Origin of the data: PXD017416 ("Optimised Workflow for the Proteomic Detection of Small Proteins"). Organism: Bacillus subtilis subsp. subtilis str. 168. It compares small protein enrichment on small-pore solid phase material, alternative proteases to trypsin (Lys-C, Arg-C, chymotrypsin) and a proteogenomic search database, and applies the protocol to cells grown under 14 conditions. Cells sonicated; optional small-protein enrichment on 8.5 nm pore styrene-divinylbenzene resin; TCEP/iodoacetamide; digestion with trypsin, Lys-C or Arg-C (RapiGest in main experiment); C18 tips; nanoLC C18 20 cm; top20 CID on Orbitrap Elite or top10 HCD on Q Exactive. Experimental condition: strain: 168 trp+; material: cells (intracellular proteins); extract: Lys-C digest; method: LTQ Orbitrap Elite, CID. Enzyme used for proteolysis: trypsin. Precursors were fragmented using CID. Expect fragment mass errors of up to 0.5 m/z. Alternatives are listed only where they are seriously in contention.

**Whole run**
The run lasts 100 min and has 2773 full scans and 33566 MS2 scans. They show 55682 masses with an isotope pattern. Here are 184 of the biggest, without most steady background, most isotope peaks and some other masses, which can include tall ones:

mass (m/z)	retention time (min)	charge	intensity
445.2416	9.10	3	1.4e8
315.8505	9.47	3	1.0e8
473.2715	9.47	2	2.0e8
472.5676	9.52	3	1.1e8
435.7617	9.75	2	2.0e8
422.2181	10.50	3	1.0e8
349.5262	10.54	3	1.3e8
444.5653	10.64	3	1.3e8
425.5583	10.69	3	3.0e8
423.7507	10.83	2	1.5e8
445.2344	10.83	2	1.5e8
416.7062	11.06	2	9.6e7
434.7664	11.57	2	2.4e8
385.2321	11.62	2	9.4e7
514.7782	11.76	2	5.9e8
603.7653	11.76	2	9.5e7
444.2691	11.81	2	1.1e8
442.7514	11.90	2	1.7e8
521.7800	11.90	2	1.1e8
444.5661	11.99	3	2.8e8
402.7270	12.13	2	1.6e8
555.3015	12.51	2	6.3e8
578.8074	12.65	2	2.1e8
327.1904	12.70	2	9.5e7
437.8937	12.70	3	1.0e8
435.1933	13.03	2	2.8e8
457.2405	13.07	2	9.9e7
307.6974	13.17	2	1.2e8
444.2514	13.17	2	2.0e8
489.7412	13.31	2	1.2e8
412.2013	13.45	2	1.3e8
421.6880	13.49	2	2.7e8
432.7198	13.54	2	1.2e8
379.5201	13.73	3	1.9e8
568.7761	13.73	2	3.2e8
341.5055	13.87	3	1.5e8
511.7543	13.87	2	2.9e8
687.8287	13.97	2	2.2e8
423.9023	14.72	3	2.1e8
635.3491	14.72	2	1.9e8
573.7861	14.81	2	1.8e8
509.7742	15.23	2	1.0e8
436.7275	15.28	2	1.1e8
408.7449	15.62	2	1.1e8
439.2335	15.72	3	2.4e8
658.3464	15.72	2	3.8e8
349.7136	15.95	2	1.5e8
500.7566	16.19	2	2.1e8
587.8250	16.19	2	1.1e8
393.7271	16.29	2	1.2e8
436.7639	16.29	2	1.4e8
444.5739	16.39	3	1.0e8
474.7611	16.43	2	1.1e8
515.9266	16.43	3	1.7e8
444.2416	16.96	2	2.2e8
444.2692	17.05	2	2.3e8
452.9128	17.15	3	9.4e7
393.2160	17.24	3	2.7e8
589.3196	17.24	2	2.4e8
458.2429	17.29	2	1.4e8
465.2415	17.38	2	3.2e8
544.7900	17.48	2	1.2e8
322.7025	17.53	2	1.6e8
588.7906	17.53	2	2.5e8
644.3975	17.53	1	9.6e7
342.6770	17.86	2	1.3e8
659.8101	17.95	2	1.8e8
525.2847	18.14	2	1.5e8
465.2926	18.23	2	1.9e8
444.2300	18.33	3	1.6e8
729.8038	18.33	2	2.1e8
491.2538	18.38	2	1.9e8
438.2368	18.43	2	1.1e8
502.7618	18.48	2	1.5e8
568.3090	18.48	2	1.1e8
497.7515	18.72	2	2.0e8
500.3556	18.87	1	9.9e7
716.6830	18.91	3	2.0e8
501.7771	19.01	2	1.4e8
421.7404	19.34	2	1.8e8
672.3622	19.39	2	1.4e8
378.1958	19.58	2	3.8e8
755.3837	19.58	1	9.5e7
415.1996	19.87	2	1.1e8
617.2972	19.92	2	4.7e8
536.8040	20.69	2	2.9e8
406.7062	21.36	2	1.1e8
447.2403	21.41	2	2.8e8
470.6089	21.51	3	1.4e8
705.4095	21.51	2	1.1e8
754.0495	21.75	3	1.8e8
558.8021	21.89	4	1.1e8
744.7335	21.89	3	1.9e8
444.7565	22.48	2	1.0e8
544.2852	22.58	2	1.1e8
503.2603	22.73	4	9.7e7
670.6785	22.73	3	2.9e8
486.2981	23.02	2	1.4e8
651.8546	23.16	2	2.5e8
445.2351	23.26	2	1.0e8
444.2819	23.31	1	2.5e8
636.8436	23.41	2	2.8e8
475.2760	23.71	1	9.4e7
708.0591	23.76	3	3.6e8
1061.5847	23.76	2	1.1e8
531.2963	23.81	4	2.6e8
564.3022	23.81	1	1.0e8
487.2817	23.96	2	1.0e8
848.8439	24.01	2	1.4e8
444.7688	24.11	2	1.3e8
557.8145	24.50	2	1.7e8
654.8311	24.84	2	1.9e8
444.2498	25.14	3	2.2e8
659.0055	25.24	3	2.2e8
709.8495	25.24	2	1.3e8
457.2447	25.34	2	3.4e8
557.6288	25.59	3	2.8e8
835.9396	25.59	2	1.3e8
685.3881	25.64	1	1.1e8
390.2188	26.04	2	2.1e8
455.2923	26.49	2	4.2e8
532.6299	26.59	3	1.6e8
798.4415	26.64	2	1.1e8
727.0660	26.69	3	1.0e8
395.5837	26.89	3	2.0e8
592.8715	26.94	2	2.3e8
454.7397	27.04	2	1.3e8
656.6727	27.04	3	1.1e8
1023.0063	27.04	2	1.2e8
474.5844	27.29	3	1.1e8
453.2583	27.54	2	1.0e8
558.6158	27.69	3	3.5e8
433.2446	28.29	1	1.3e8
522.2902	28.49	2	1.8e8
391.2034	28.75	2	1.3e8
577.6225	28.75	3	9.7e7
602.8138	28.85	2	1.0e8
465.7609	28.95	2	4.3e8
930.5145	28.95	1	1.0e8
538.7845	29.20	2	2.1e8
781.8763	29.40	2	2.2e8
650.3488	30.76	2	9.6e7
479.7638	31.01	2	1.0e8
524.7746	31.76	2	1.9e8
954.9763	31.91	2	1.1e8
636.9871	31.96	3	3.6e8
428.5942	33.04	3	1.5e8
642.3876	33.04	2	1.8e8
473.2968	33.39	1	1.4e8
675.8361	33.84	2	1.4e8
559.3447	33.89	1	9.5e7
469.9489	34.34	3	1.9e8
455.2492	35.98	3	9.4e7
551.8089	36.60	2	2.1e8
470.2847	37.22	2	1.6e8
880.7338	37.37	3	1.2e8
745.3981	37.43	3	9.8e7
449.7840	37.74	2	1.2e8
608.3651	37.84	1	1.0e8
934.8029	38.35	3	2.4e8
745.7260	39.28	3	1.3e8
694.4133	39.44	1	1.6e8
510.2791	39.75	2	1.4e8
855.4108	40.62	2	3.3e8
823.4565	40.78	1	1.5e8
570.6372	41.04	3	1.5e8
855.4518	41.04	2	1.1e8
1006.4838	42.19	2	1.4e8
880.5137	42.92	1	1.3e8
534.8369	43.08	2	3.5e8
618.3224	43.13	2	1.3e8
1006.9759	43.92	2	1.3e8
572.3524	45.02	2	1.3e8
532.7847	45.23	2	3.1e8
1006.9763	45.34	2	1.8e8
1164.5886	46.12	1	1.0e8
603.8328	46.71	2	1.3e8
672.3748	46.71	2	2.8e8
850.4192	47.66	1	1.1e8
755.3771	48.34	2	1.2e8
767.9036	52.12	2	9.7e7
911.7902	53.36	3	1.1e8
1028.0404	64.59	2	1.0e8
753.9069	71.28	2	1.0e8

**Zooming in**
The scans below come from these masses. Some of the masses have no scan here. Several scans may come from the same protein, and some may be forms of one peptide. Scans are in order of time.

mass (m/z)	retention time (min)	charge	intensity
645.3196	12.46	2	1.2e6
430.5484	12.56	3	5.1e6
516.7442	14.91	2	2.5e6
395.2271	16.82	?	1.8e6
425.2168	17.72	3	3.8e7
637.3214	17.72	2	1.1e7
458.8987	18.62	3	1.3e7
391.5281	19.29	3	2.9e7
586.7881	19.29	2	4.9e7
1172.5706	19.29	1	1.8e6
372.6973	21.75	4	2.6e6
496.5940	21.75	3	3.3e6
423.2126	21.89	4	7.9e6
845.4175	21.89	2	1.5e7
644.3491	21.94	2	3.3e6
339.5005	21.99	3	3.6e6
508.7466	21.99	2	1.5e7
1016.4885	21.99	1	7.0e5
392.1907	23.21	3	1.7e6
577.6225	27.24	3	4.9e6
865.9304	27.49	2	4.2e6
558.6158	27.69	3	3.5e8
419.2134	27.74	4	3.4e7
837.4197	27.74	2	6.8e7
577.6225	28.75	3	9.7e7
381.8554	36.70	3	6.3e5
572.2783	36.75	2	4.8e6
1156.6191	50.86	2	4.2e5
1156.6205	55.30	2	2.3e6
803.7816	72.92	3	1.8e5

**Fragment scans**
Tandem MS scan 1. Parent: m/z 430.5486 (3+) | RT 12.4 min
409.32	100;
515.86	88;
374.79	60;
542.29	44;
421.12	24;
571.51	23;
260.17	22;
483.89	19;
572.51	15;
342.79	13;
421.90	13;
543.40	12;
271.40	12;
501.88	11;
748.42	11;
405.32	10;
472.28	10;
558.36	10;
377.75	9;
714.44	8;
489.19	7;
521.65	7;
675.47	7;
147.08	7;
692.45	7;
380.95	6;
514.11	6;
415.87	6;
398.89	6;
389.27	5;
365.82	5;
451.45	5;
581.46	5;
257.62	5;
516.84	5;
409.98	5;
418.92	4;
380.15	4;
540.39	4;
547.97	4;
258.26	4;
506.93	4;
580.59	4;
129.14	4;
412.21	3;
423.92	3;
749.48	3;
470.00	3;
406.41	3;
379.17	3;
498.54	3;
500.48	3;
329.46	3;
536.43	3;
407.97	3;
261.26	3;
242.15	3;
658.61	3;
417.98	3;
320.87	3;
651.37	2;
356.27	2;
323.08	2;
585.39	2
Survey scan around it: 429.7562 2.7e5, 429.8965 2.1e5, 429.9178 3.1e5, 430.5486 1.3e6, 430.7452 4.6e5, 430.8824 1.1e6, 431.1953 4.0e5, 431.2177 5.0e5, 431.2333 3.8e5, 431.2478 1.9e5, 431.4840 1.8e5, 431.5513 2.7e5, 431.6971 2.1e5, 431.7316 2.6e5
Likeliest peptide: RTFHPDM[Oxidation]EIK (prob. 99%)
Protein: Large ribosomal subunit protein uL6 (rplF, P46898)
What each peak is: y1 147.08, y2-H2O 242.15, b2 258.26, y2 260.17, y6++ 374.79, b6++ 377.75, y3 389.27, b3 405.32, b3 13C 406.41, b8++ 515.86, b4 542.29, b4 13C 543.40, y9-H2O++ 558.36, y5 651.37, y6 748.42, y6 13C 749.48

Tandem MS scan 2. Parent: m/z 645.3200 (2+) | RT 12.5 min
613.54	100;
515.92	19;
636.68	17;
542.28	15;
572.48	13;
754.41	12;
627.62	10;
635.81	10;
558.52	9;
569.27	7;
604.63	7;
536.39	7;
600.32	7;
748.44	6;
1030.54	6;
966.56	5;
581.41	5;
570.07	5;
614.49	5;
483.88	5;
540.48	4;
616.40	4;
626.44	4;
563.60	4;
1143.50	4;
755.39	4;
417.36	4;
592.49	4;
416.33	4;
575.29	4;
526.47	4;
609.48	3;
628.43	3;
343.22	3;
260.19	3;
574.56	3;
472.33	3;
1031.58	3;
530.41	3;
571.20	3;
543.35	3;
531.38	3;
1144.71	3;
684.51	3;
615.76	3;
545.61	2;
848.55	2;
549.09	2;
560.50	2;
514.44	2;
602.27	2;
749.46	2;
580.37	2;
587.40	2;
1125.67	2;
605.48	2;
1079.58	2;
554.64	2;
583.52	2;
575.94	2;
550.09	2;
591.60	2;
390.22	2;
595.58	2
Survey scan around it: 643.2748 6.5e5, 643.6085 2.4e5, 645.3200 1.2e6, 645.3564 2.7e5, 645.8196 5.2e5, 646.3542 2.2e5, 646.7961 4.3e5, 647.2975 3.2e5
Likeliest peptide: RTFHPDM[Oxidation]EIK (prob. 25%)
Protein: Large ribosomal subunit protein uL6 (rplF, P46898), if the peptide is right
What each peak is: y2 260.19, a4 514.44, b8++ 515.92, y4 536.39, b4 542.28, b4 13C 543.35, y9-H2O++ 558.52, b9++ 572.48, precursor-H2O++ 636.68, y6 748.44, y6 13C 749.46, b6 754.41, b6 13C 755.39, b8 1030.54, b8 13C 1031.58, b9 1143.50

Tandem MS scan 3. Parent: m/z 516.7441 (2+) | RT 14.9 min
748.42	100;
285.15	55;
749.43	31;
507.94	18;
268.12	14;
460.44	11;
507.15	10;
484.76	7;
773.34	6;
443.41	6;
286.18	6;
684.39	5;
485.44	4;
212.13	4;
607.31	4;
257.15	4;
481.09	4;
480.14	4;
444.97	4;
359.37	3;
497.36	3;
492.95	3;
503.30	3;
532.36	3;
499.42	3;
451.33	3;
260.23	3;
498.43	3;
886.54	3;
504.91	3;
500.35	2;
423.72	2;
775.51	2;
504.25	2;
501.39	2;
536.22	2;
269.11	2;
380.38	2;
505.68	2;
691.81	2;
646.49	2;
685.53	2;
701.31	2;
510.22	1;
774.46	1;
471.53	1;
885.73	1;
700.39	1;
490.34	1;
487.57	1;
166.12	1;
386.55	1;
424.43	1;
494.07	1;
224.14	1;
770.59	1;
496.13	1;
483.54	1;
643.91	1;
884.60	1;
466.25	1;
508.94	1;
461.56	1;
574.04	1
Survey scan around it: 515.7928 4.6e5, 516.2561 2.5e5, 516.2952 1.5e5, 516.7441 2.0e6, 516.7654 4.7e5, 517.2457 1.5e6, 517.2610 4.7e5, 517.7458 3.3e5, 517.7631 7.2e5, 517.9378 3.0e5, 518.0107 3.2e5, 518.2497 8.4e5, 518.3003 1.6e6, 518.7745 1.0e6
Compared with scan 1, this peptide measures about 257.15 Da lighter. Recurring here: that scan's y2 and y6. Moved by the same mass: that scan's b4 to 285.15 (b2 here).
Likeliest peptide: FHPDM[Oxidation]EIK (prob. 99%)
Protein: Large ribosomal subunit protein uL6 (rplF, P46898)
What each peak is: a2 257.15, y2 260.23, b2-NH3 268.12, b2 285.15, y7++ 443.41, b4 497.36, precursor-H2O++ 507.94, y6 748.42, y6 13C 749.43, b6 773.34, b6 13C 774.46, b7 886.54

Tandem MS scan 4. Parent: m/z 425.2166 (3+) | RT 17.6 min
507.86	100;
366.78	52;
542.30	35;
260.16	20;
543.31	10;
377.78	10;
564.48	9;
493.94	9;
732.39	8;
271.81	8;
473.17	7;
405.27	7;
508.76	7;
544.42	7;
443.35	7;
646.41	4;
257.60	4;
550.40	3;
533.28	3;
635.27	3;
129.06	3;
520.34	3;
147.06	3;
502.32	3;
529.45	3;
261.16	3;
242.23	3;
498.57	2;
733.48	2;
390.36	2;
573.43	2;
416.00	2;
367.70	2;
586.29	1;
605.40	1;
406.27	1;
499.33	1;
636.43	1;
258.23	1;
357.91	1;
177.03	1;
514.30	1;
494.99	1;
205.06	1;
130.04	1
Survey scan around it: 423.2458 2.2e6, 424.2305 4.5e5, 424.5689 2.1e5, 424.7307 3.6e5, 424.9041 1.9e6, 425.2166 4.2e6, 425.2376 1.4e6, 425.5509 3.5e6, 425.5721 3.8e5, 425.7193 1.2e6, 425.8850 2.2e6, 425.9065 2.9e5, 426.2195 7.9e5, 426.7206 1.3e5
Compared with scan 1, the neutral mass is about 16.00 Da lighter. Recurring here: that scan's b3, b4, b6++, y1 and y2. Shifted by that mass, divided by the ion's charge: that scan's b8++ to 507.86, y5 to 635.27, y6 to 732.39, y6++ to 366.78.
Likeliest peptide: RTFHPDMEIK (prob. 99%)
Protein: Large ribosomal subunit protein uL6 (rplF, P46898)
What each peak is: y1 147.06, y2-H2O 242.23, y2 260.16, b4++ 271.81, y6++ 366.78, b6++ 377.78, b3 405.27, b3 13C 406.27, b7++ 443.35, y4-H2O 502.32, b8++ 507.86, y4 520.34, b4 542.30, b4 13C 543.31, y9-H2O++ 550.40, b9++ 564.48, y5 635.27, y5 13C 636.43, y6 732.39, y6 13C 733.48

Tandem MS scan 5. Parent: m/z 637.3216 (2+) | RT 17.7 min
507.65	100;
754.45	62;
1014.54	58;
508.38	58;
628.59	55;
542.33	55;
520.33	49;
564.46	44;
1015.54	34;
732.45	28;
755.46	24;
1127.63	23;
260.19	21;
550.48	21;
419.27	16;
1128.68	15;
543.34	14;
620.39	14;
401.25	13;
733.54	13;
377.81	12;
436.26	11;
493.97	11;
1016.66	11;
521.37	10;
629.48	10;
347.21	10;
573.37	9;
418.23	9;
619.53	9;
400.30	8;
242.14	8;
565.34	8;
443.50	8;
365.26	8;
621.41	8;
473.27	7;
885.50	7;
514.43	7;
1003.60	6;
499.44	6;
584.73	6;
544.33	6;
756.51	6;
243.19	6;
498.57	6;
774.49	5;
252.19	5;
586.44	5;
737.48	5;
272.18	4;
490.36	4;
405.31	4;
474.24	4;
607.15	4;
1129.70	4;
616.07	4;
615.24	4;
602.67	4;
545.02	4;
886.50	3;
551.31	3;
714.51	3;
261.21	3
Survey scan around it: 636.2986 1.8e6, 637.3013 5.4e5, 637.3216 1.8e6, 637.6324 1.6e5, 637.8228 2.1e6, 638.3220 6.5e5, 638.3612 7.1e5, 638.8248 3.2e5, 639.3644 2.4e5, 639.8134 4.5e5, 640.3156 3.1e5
The same neutral mass as scan 4, in a different charge state and at about the same time. Recurring here: that scan's b3, b4, b6++, b9++, y2, y4 and y6.
Likeliest peptide: RTFHPDMEIK (prob. 99%)
Protein: Large ribosomal subunit protein uL6 (rplF, P46898)
What each peak is: y2 260.19, b6++ 377.81, b3 405.31, a4 514.43, y4 520.33, y4 13C 521.37, b4 542.33, b4 13C 543.34, y9-H2O++ 550.48, b9++ 564.46, precursor-H2O++ 628.59, y6-H2O 714.51, y6 732.45, y6 13C 733.54, b6-NH3 737.48, b6 754.45, b6 13C 755.46, b7 885.50, b7 13C 886.50, b8 1014.54, b8 13C 1015.54, b9 1127.63, b9 13C 1128.68

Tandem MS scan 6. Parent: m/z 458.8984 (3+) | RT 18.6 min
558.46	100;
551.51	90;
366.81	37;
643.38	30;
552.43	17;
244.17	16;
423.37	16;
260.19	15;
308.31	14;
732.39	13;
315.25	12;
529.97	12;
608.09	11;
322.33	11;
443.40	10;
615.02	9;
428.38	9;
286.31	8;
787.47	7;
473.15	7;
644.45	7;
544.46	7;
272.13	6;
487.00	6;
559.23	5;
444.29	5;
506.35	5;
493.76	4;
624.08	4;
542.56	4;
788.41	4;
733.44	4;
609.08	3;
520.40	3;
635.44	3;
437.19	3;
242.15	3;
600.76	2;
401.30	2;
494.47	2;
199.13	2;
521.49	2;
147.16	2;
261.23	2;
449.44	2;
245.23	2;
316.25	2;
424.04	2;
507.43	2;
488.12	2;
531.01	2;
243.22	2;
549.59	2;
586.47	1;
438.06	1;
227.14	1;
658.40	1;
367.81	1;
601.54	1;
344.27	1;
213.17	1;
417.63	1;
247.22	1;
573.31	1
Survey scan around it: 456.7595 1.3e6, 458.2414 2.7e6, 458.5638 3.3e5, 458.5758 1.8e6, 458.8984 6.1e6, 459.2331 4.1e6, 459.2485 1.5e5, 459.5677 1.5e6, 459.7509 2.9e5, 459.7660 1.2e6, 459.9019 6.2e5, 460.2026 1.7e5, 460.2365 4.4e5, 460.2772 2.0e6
Relative to scan 5, this peptide measures about 101.04 Da heavier. Shared peaks include scan 5's y2, y4 and y6. Moved by the same mass, divided by the ion's charge: scan 5's b3 to 506.35 (b4 here), b4 to 643.38 (b5 here), b6++ to 428.38 (b7++ here), b9++ to 615.02 (b10++ here).
Likeliest peptide: TRTFHPDMEIK (prob. 99%)
Protein: Large ribosomal subunit protein uL6 (rplF, P46898)
What each peak is: y1 147.16, y2 260.19, b5++ 322.33, y6++ 366.81, b7++ 428.38, b8++ 493.76, b4 506.35, b4 13C 507.43, y4 520.40, b9++ 558.46, b10++ 615.02, y5 635.44, b5 643.38, b5 13C 644.45, y6 732.39, y6 13C 733.44

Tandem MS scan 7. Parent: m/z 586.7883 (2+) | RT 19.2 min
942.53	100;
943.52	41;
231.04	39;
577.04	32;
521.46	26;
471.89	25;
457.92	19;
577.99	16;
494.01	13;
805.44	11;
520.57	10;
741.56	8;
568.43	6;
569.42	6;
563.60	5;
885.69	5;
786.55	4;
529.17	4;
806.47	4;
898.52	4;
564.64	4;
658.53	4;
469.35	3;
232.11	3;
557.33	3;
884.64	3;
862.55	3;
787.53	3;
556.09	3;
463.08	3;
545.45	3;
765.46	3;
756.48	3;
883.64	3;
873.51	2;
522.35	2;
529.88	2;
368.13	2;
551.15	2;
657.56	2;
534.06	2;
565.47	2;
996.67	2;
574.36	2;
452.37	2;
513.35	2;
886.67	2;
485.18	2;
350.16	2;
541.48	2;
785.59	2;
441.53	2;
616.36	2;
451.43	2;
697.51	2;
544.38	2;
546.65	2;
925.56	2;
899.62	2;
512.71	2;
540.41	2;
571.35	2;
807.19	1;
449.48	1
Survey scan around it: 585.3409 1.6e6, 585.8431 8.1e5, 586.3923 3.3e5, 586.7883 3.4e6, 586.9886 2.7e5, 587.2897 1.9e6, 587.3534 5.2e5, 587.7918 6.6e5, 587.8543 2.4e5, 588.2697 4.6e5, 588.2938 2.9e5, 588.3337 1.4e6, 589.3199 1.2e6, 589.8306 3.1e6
Likeliest peptide: GELTRTFHPD (prob. 99%)
Protein: Large ribosomal subunit protein uL6 (rplF, P46898)
What each peak is: y2 231.04, y3 368.13, b8++ 471.89, y8++ 494.01, b9++ 520.57, b5 557.33, b7 805.44, b7 13C 806.47, y7 873.51, b8 942.53, b8 13C 943.52

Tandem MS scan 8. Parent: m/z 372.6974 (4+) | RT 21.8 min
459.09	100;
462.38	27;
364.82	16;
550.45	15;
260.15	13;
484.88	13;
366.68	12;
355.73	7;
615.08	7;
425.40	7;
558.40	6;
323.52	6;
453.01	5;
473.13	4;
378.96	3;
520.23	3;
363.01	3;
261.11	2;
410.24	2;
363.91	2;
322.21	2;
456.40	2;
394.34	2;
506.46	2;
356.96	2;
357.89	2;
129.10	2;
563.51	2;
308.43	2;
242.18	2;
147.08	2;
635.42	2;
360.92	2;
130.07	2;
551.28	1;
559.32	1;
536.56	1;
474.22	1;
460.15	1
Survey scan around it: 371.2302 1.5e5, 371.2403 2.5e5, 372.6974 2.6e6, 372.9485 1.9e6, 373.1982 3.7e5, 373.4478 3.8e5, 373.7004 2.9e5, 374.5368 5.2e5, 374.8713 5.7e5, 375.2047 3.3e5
Relative to scan 6, this peptide measures about 113.09 Da heavier. The peaks in common include scan 6's y2, y4 and y6++. Shifted by that mass, divided by the ion's charge: that scan's b5++ to 378.96 (b6++ here), b7++ to 484.88 (b8++ here), b9++ to 615.08 (b10++ here).
Likeliest peptide: LTRTFHPDMEIK (prob. 99%)
Protein: Large ribosomal subunit protein uL6 (rplF, P46898)
What each peak is: y2 260.15, y6++ 366.68, b6++ 378.96, y10+++ 425.40, y11+++ 459.09, b8++ 484.88, y4 520.23, b9++ or y9-H2O++ 550.45, b10++ 615.08

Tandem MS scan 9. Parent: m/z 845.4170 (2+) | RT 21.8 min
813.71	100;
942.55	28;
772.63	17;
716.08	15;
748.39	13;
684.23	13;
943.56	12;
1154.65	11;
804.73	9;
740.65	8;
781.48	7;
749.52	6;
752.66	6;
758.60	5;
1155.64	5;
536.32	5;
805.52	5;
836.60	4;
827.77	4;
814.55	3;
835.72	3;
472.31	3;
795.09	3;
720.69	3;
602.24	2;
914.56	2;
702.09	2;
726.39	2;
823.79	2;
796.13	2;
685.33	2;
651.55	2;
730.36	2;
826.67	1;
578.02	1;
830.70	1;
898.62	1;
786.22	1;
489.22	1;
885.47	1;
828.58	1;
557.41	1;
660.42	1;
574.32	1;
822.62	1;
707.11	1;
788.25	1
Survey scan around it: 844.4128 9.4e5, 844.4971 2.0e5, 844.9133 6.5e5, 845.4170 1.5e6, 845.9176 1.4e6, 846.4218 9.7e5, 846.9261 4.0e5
Against scan 1, this peptide measures about 400.20 Da heavier. The peaks in common include that scan's y6. Moved by the same mass, divided by the ion's charge: scan 1's b3 to 805.52 (b7 here), b4 to 942.55 (b8 here), b8++ to 716.08 (b12++ here).
Likeliest peptide: GELTRTFHPDM[Oxidation]EIK (prob. 99%)
Protein: Large ribosomal subunit protein uL6 (rplF, P46898)
What each peak is: y4 536.32, b12++ 716.08, y6 748.39, y6 13C 749.52, y12++ 752.66, b13++ 772.63, b7 805.52, precursor-H2O++ 836.60, a8 914.56, b8 942.55, b8 13C 943.56, b10 1154.65, b10 13C 1155.64

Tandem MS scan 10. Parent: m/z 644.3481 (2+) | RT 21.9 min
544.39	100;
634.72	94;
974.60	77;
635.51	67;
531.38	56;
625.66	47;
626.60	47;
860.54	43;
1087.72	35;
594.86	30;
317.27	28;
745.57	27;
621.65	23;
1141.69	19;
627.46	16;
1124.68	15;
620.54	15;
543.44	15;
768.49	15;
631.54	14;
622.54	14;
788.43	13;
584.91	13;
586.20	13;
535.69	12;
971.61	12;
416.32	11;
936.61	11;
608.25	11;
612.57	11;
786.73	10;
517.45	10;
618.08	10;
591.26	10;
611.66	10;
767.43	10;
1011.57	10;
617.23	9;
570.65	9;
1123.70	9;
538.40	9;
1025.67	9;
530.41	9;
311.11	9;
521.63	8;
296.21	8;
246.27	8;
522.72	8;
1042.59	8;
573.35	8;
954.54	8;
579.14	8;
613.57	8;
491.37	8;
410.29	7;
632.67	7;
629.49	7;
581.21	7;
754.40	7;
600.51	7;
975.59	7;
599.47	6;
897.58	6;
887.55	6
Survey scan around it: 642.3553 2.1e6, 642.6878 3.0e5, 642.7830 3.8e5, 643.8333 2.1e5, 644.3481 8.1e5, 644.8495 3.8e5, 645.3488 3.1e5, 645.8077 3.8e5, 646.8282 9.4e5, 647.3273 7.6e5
Likeliest peptide: VTLNDNNTVAVK (prob. 99%)
Protein: Large ribosomal subunit protein uL6 (rplF, P46898)
What each peak is: y2 246.27, y3 317.27, b4-H2O 410.29, y4 416.32, y5 517.45, b5 543.44, y10++ 544.39, y11++ 594.86, a6 629.49, y6 631.54, y6 13C 632.67, y7 745.57, b7-NH3 754.40, y8 860.54, b9-NH3 954.54, b9 971.61, y9 974.60, y9 13C 975.59, b10-NH3 1025.67, b10 1042.59, y10 1087.72, b11-H2O 1123.70, b11-NH3 1124.68, b11 1141.69

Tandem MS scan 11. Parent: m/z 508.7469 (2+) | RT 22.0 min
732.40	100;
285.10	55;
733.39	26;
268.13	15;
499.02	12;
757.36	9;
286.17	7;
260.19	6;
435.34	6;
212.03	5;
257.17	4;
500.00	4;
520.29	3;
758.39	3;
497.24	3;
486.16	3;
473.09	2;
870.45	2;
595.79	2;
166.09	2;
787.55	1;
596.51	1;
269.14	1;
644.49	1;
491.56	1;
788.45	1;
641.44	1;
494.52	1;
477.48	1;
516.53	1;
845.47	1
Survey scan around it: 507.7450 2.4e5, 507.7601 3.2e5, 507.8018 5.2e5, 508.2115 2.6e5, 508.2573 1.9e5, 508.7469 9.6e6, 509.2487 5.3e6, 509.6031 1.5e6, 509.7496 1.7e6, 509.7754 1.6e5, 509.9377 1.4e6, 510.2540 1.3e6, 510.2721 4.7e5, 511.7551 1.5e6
Relative to scan 3, this peptide measures about 15.99 Da lighter. Shared peaks include scan 3's b2, b4 and y2. Shifted by that mass, divided by the ion's charge: that scan's b6 to 757.36, y6 to 732.40, y7++ to 435.34.
Likeliest peptide: FHPDMEIK (prob. 95%)
Protein: Large ribosomal subunit protein uL6 (rplF, P46898)
What each peak is: a2 257.17, y2 260.19, b2-NH3 268.13, b2 285.10, y7++ 435.34, b4 497.24, y4 520.29, y6 732.40, y6 13C 733.39, b6 757.36, b6 13C 758.39

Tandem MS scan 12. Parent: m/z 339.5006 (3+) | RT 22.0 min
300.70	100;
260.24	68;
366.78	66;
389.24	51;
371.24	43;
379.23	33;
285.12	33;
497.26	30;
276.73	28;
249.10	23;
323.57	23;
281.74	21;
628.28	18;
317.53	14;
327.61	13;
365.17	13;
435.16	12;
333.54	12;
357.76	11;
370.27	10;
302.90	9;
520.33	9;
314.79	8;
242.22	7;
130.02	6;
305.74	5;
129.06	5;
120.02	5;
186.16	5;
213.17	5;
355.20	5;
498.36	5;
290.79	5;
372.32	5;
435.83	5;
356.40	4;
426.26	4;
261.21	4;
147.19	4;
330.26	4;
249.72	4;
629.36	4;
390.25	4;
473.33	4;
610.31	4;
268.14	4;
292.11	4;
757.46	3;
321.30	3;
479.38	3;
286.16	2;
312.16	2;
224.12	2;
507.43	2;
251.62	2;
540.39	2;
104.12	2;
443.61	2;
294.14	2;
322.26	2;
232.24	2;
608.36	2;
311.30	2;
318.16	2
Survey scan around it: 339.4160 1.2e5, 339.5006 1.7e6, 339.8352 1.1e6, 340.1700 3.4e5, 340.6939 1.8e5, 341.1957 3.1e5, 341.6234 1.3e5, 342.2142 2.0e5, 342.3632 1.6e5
Same neutral mass as scan 11, in a different charge state and at about the same time. Recurring here: that scan's b2, b4, b6, y2, y4 and y7++.
Likeliest peptide: FHPDMEIK (prob. 99%)
Protein: Large ribosomal subunit protein uL6 (rplF, P46898)
What each peak is: M immonium 104.12, y1 147.19, y2-H2O 242.22, b4++ 249.10, y2 260.24, b2 285.12, b5++ 314.79, precursor-H2O+++ 333.54, y6-H2O++ 357.76, b3-NH3 365.17, y6++ 366.78, b6-H2O++ 370.27, y3-H2O 371.24, b6++ 379.23, y3 389.24, y3 13C 390.25, y7++ 435.16, b4 497.26, b4 13C 498.36, y4 520.33, b5-H2O 610.31, b5 628.28, b5 13C 629.36, b6 757.46

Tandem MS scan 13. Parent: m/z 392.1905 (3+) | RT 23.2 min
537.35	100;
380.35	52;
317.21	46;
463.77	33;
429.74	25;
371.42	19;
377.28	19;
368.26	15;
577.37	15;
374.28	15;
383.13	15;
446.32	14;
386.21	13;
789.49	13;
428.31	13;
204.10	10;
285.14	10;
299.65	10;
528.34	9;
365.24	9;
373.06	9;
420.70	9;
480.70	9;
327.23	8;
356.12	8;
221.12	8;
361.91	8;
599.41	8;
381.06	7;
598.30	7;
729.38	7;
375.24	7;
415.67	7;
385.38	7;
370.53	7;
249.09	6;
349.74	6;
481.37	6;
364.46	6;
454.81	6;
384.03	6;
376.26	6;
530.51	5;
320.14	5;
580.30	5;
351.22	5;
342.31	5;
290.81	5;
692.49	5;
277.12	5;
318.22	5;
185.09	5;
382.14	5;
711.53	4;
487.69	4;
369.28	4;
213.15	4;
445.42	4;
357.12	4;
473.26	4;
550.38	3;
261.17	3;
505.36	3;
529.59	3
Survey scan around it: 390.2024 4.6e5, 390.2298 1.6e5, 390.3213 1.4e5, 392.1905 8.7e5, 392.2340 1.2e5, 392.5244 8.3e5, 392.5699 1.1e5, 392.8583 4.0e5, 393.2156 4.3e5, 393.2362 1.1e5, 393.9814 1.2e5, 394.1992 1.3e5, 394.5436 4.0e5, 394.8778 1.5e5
Likeliest peptide: no confident match

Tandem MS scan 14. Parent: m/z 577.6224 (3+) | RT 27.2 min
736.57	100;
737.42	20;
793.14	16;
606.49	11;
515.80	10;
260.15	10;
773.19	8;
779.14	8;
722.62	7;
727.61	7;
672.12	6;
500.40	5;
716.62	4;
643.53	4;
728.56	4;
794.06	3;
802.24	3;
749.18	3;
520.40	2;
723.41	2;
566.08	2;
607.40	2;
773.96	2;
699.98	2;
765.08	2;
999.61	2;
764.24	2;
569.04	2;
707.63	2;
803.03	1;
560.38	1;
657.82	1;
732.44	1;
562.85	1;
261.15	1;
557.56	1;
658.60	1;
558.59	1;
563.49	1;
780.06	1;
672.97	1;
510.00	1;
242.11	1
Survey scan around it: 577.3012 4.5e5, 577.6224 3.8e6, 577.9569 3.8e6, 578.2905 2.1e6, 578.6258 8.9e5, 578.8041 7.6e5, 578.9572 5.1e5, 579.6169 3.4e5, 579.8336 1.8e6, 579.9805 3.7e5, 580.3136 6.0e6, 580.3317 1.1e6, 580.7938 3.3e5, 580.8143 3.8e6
Compared with scan 9, the neutral mass is about 41.03 Da heavier. Shifted by that mass, divided by the ion's charge: that scan's b12++ to 736.57, b13++ to 793.14, y12++ to 773.19.
Likeliest peptide: GELTRTFH[Carbamidomethyl]PDMEIK (prob. 60%); else [Carbamidomethyl]-GELTRTFHPDMEIK (prob. 5%)
The site of the modification is ambiguous.
Protein: Large ribosomal subunit protein uL6 (rplF, P46898), if the peptide is right
What each peak is, taking the likeliest candidate: y2 260.15, b8++ 500.40, y12+++ 515.80, y4 520.40, b10++ 606.49, b11++ 672.12, y11++ 716.62, b12++ 736.57, y12++ 773.19, b13++ 793.14

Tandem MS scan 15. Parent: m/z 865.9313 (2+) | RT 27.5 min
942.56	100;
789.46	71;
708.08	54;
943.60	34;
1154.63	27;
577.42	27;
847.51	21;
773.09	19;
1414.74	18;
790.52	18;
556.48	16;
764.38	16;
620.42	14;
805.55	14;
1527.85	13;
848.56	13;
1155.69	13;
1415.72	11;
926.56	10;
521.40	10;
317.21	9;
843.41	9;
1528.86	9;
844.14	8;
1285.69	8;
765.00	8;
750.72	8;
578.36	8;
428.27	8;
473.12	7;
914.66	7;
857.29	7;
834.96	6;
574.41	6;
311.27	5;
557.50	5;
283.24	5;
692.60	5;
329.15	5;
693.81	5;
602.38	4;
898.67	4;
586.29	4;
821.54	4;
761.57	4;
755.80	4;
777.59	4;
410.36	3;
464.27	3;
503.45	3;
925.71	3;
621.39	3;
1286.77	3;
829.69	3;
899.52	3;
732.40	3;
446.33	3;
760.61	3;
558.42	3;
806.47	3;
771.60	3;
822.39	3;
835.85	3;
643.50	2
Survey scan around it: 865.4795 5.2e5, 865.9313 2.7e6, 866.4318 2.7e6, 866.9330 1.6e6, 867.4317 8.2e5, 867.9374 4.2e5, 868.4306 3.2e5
Against scan 9, the neutral mass is about 41.03 Da heavier. Recurring here: that scan's b7, b8 and b10. Moved by the same mass, divided by the ion's charge: that scan's y4 to 577.42, y6 to 789.46, y12++ to 773.09.
Likeliest peptide: GELTRTFHPDMEIK[Carbamidomethyl] (prob. 70%)
Protein: Large ribosomal subunit protein uL6 (rplF, P46898), if the peptide is right
What each peak is: b3-NH3 283.24, y2 317.21, y3-H2O 428.27, y3 446.33, y4 577.42, y4 13C 578.36, y5 692.60, b12++ 708.08, y6-H2O 771.60, y12++ 773.09, a7 777.59, y6 789.46, y6 13C 790.52, b7 805.55, b7 13C 806.47, a8 914.66, y7 926.56, b8 942.56, b8 13C 943.60, b10 1154.63, b10 13C 1155.69, b11 1285.69, b11 13C 1286.77, b12 1414.74, b12 13C 1415.72, b13 1527.85, b13 13C 1528.86

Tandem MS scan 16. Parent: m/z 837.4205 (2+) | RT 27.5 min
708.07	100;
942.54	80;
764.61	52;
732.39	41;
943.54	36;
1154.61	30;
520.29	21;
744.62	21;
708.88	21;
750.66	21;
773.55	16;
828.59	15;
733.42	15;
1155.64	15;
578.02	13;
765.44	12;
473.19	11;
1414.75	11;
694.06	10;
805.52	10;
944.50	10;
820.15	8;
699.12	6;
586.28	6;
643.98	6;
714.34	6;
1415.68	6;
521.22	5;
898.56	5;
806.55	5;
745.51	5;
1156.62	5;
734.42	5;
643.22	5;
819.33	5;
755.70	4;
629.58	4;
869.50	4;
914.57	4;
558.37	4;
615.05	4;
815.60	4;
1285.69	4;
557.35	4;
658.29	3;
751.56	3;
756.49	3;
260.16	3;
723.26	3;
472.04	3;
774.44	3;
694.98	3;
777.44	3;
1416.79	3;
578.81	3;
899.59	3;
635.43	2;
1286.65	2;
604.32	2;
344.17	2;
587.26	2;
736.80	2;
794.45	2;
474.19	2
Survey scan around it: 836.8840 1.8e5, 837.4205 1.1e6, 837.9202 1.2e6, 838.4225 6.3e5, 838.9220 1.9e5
Relative to scan 9, the neutral mass is about 15.99 Da lighter. Shared peaks include that scan's b7, b8 and b10. Moved by the same mass, divided by the ion's charge: scan 9's b12++ to 708.07, b13++ to 764.61, y4 to 520.29, y6 to 732.39, y12++ to 744.62.
Likeliest peptide: GELTRTFHPDMEIK (prob. 99%)
Protein: Large ribosomal subunit protein uL6 (rplF, P46898)
What each peak is: y2 260.16, y4 520.29, y4 13C 521.22, b5 557.35, b10++ 578.02, y5 635.43, b6 658.29, b12++ 708.07, y6-H2O 714.34, y6 732.39, y6 13C 733.42, y12++ 744.62, b13++ 764.61, a7 777.44, b7 805.52, b7 13C 806.55, precursor-H2O++ 828.59, y7 869.50, a8 914.57, b8 942.54, b8 13C 943.54, b10 1154.61, b10 13C 1155.64, b11 1285.69, b11 13C 1286.65, b12 1414.75, b12 13C 1415.68

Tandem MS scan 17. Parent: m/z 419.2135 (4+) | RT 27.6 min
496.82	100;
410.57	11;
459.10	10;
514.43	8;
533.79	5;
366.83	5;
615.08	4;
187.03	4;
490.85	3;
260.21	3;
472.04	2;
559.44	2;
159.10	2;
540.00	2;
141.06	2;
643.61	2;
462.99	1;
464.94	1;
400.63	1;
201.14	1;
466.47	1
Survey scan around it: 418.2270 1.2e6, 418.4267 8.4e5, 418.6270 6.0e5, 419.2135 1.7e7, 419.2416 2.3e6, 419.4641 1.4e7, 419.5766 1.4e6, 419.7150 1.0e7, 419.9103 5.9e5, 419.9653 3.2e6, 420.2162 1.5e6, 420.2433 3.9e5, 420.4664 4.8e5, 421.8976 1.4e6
Against scan 8, the neutral mass is about 186.06 Da heavier. The peaks in common include that scan's y2, y6++ and y11+++. Moved by the same mass, divided by the ion's charge: that scan's b6++ to 472.04 (b8++ here).
Likeliest peptide: GELTRTFHPDMEIK (prob. 99%)
Protein: Large ribosomal subunit protein uL6 (rplF, P46898)
What each peak is: a2 159.10, b2 187.03, y2 260.21, y6++ 366.83, y11+++ 459.10, b8++ 472.04, y12+++ 496.82, y9++ 559.44

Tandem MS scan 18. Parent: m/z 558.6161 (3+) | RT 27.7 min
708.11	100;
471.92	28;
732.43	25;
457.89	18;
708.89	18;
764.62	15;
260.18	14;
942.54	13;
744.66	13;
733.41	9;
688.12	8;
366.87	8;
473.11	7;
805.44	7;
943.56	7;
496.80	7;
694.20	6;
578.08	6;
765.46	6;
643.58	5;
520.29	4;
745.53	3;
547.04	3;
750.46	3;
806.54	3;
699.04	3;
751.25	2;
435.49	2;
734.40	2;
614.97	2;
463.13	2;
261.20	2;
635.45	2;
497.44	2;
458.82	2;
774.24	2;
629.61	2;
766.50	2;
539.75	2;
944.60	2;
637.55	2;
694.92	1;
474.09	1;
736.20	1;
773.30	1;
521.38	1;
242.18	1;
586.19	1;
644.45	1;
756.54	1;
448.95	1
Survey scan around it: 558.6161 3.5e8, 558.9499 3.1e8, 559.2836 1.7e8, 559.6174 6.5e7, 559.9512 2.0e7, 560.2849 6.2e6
Same neutral mass as scan 16, in a different charge state and at about the same time. Shared peaks include that scan's b7, b8, b10++, b12++, b13++, y2, y6 and y12++.
Likeliest peptide: GELTRTFHPDMEIK (prob. 99%)
Protein: Large ribosomal subunit protein uL6 (rplF, P46898)
What each peak is: y2 260.18, y6++ 366.87, y7++ 435.49, b8++ 471.92, b10++ 578.08, b11++ 643.58, y11++ 688.12, b12++ 708.11, y6 732.43, y6 13C 733.41, y12++ 744.66, b13++ 764.62, b7 805.44, b7 13C 806.54, b8 942.54, b8 13C 943.56

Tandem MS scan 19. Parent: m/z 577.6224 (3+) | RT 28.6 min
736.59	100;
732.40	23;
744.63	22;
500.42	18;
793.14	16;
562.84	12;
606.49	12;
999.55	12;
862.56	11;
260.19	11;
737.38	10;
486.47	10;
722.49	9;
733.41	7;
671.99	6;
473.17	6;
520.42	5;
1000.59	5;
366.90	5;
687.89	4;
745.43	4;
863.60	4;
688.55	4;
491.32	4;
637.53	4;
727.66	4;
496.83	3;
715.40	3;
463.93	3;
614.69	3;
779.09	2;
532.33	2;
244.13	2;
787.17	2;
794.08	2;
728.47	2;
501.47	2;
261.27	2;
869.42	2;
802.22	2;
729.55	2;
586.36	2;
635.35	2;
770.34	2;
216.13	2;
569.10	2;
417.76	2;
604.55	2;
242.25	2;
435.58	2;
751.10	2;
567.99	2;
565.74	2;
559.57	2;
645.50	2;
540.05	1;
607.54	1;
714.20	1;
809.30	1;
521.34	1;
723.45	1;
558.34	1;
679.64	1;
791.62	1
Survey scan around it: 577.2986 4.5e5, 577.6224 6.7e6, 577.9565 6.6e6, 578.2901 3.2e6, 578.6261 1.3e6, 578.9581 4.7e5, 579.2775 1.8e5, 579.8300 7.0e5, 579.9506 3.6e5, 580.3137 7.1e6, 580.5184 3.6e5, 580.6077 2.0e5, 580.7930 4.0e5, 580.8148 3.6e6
Compared with scan 18, the neutral mass is about 57.02 Da heavier. Recurring here: scan 18's y2, y6, y6++, y11++ and y12++. Moved by the same mass, divided by the ion's charge: that scan's b7 to 862.56, b8 to 999.55, b8++ to 500.42, b10++ to 606.49, b11++ to 671.99.
Likeliest peptide: [Carbamidomethyl]-GELTRTFHPDMEIK (prob. 80%); else GE[Carbamidomethyl]LTRTFHPDMEIK (prob. 10%)
The site of the modification is ambiguous.
Protein: Large ribosomal subunit protein uL6 (rplF, P46898)
What each peak is, taking the likeliest candidate: b2 244.13, y2 260.19, y6++ 366.90, y12+++ 496.83, b8++ 500.42, y4 520.42, y4 13C 521.34, b10++ 606.49, y10++ 637.53, b11++ 671.99, y11++ 687.89, y6 732.40, y6 13C 733.41, b12++ 736.59, y12++ 744.63, b13++ 793.14, b7 862.56, b7 13C 863.60, b8 999.55, b8 13C 1000.59

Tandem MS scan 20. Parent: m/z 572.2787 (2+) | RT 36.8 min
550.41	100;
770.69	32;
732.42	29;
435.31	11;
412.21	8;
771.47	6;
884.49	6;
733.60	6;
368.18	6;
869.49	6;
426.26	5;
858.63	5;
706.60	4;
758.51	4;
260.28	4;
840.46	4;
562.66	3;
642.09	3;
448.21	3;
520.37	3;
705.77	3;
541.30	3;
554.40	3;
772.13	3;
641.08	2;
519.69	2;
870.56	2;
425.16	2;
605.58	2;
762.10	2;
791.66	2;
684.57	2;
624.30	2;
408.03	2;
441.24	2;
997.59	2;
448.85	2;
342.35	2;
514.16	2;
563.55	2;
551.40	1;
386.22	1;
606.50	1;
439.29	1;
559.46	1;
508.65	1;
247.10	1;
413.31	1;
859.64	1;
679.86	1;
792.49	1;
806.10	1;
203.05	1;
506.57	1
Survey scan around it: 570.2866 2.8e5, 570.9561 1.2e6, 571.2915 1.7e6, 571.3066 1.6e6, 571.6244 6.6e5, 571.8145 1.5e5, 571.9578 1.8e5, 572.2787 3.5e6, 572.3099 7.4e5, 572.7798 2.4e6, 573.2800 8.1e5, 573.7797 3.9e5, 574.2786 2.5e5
Relative to scan 12, this peptide measures about 127.06 Da heavier. Recurring here: scan 12's y2, y4 and y7++. Shifted by that mass: scan 12's b2 to 412.21 (b3 here), b6 to 884.49 (b7 here).
Likeliest peptide: [Delta:H(2)C(2)]-TFHPDMEIK (prob. 85%)
Protein: Large ribosomal subunit protein uL6 (rplF, P46898)
What each peak is: y2 260.28, b3 412.21, b3 13C 413.31, y7++ 435.31, y4 520.37, y6 732.42, y6 13C 733.60, y7 869.49, y7 13C 870.56, b7 884.49

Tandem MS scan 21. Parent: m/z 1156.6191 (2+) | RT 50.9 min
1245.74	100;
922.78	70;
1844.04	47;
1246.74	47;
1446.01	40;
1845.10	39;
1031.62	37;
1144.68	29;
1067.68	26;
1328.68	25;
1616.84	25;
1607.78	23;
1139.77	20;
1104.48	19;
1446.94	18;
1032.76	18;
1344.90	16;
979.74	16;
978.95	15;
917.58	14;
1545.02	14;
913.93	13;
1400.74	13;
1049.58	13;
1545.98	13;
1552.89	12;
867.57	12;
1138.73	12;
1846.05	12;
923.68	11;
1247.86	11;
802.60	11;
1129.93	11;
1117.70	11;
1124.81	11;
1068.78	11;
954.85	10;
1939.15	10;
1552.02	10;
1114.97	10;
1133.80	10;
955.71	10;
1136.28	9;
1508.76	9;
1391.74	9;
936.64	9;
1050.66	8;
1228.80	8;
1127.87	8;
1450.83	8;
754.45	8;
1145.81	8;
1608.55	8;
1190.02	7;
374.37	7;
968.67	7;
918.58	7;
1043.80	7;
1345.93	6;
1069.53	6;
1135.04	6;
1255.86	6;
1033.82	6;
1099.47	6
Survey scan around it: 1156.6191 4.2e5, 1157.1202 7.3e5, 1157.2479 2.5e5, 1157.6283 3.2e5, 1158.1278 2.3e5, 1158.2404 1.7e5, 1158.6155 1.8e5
Likeliest peptide: unassigned

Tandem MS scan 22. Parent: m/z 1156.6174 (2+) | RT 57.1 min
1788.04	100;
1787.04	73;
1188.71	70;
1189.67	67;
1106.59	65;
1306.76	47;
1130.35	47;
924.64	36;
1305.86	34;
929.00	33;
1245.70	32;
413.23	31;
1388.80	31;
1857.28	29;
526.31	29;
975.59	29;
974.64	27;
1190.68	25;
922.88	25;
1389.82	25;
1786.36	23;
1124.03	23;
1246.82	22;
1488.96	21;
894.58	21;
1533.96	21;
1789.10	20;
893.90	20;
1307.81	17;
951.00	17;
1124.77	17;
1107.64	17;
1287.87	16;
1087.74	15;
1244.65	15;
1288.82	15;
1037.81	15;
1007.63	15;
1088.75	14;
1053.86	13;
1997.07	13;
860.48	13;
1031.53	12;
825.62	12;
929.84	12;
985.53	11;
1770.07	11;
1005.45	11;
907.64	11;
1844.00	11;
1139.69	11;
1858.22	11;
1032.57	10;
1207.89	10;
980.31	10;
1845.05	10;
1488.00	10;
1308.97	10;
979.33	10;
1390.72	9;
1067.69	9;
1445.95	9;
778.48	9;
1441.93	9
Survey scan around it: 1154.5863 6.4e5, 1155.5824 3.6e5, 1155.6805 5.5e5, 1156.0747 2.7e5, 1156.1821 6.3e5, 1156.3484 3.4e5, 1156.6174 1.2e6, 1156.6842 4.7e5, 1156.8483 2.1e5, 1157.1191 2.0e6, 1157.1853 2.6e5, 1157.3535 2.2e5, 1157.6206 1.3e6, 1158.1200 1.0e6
Likeliest peptide: [Carbamidomethyl]-LLEIPSDVTVTLNDNNTVAVK (prob. 30%); else LLE[Carbamidomethyl]IPSDVTVTLNDNNTVAVK (prob. 10%)
The site of the modification is ambiguous.
Protein: Large ribosomal subunit protein uL6 (rplF, P46898), if the peptide is right
What each peak is, taking the likeliest candidate: b3 413.23, b4 526.31, b7 825.62, y8 860.48, b8 924.64, y9 974.64, b9-H2O 1007.63, y10 1087.74, b10-H2O 1106.59, b10-H2O 13C 1107.64, b10 1124.77, y11 1188.71, y12 1287.87, y12 13C 1288.82, y13 1388.80, y13 13C 1389.82, y14 1488.00, y17-NH3 1770.07, y17 1787.04

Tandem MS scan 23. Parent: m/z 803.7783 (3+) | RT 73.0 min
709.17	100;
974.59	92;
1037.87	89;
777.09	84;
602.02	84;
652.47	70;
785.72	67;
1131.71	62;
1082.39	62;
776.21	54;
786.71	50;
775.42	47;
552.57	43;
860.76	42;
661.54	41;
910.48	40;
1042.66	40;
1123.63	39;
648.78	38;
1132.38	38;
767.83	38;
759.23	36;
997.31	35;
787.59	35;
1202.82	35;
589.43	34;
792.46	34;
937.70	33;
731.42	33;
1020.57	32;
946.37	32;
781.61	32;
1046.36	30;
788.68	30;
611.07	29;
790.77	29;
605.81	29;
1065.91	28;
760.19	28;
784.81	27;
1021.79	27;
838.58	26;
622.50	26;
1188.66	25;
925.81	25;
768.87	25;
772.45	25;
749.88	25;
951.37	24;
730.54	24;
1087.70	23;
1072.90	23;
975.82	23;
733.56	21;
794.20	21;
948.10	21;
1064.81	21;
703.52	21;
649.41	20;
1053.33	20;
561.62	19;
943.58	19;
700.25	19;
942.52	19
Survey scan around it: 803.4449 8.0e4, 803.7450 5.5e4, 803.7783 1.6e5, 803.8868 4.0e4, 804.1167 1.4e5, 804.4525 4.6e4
Likeliest peptide: [Delta:H(2)C(2)]-KLLEIPSDVTVTLNDNNTVAVK (prob. 35%)
Protein: Large ribosomal subunit protein uL6 (rplF, P46898), if the peptide is right
What each peak is: b6-NH3 703.52, b14++ 775.42, y9 974.59, y10 1087.70, b21++ 1132.38, y11 1188.66

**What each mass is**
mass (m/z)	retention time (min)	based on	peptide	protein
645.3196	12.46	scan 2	RTFHPDM[Oxidation]EIK (only a guess)	rplF, if the peptide is right
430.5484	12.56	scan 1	RTFHPDM[Oxidation]EIK	rplF
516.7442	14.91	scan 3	FHPDM[Oxidation]EIK	rplF
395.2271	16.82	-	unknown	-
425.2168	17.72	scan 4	RTFHPDMEIK	rplF
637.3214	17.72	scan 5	RTFHPDMEIK	rplF
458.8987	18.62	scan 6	TRTFHPDMEIK	rplF
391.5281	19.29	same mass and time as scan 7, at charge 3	GELTRTFHPD	rplF
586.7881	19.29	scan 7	GELTRTFHPD	rplF
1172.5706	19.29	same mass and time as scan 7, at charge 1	GELTRTFHPD	rplF
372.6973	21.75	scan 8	LTRTFHPDMEIK	rplF
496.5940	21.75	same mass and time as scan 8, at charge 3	LTRTFHPDMEIK	rplF
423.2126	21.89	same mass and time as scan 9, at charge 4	GELTRTFHPDM[Oxidation]EIK	rplF
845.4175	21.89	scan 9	GELTRTFHPDM[Oxidation]EIK	rplF
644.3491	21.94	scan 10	VTLNDNNTVAVK	rplF
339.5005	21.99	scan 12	FHPDMEIK	rplF
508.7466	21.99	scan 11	FHPDMEIK	rplF
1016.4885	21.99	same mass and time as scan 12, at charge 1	FHPDMEIK	rplF
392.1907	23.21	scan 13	unknown	-
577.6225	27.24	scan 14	GELTRTFH[Carbamidomethyl]PDMEIK (uncertain)	rplF, if the peptide is right
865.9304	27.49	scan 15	GELTRTFHPDMEIK[Carbamidomethyl] (uncertain)	rplF, if the peptide is right
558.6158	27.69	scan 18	GELTRTFHPDMEIK	rplF
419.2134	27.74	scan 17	GELTRTFHPDMEIK	rplF
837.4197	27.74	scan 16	GELTRTFHPDMEIK	rplF
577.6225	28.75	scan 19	[Carbamidomethyl]-GELTRTFHPDMEIK (site uncertain)	rplF
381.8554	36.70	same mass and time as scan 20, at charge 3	[Delta:H(2)C(2)]-TFHPDMEIK	rplF
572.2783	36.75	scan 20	[Delta:H(2)C(2)]-TFHPDMEIK	rplF
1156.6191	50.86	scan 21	unknown	-
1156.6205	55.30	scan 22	[Carbamidomethyl]-LLEIPSDVTVTLNDNNTVAVK (only a guess)	rplF, if the peptide is right
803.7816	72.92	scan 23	[Delta:H(2)C(2)]-KLLEIPSDVTVTLNDNNTVAVK (only a guess)	rplF, if the peptide is right

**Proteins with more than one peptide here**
- Scans 1, 3, 4, 5, 6, 7, 8, 9, 10, 11, 12, 16, 17, 18, 19 and 20: 8 peptides of Large ribosomal subunit protein uL6 (rplF, P46898). These scans cover residues 17-28 and 32-45 of its 179 residues. Scans 2, 14, 15, 22 and 23 may belong here too.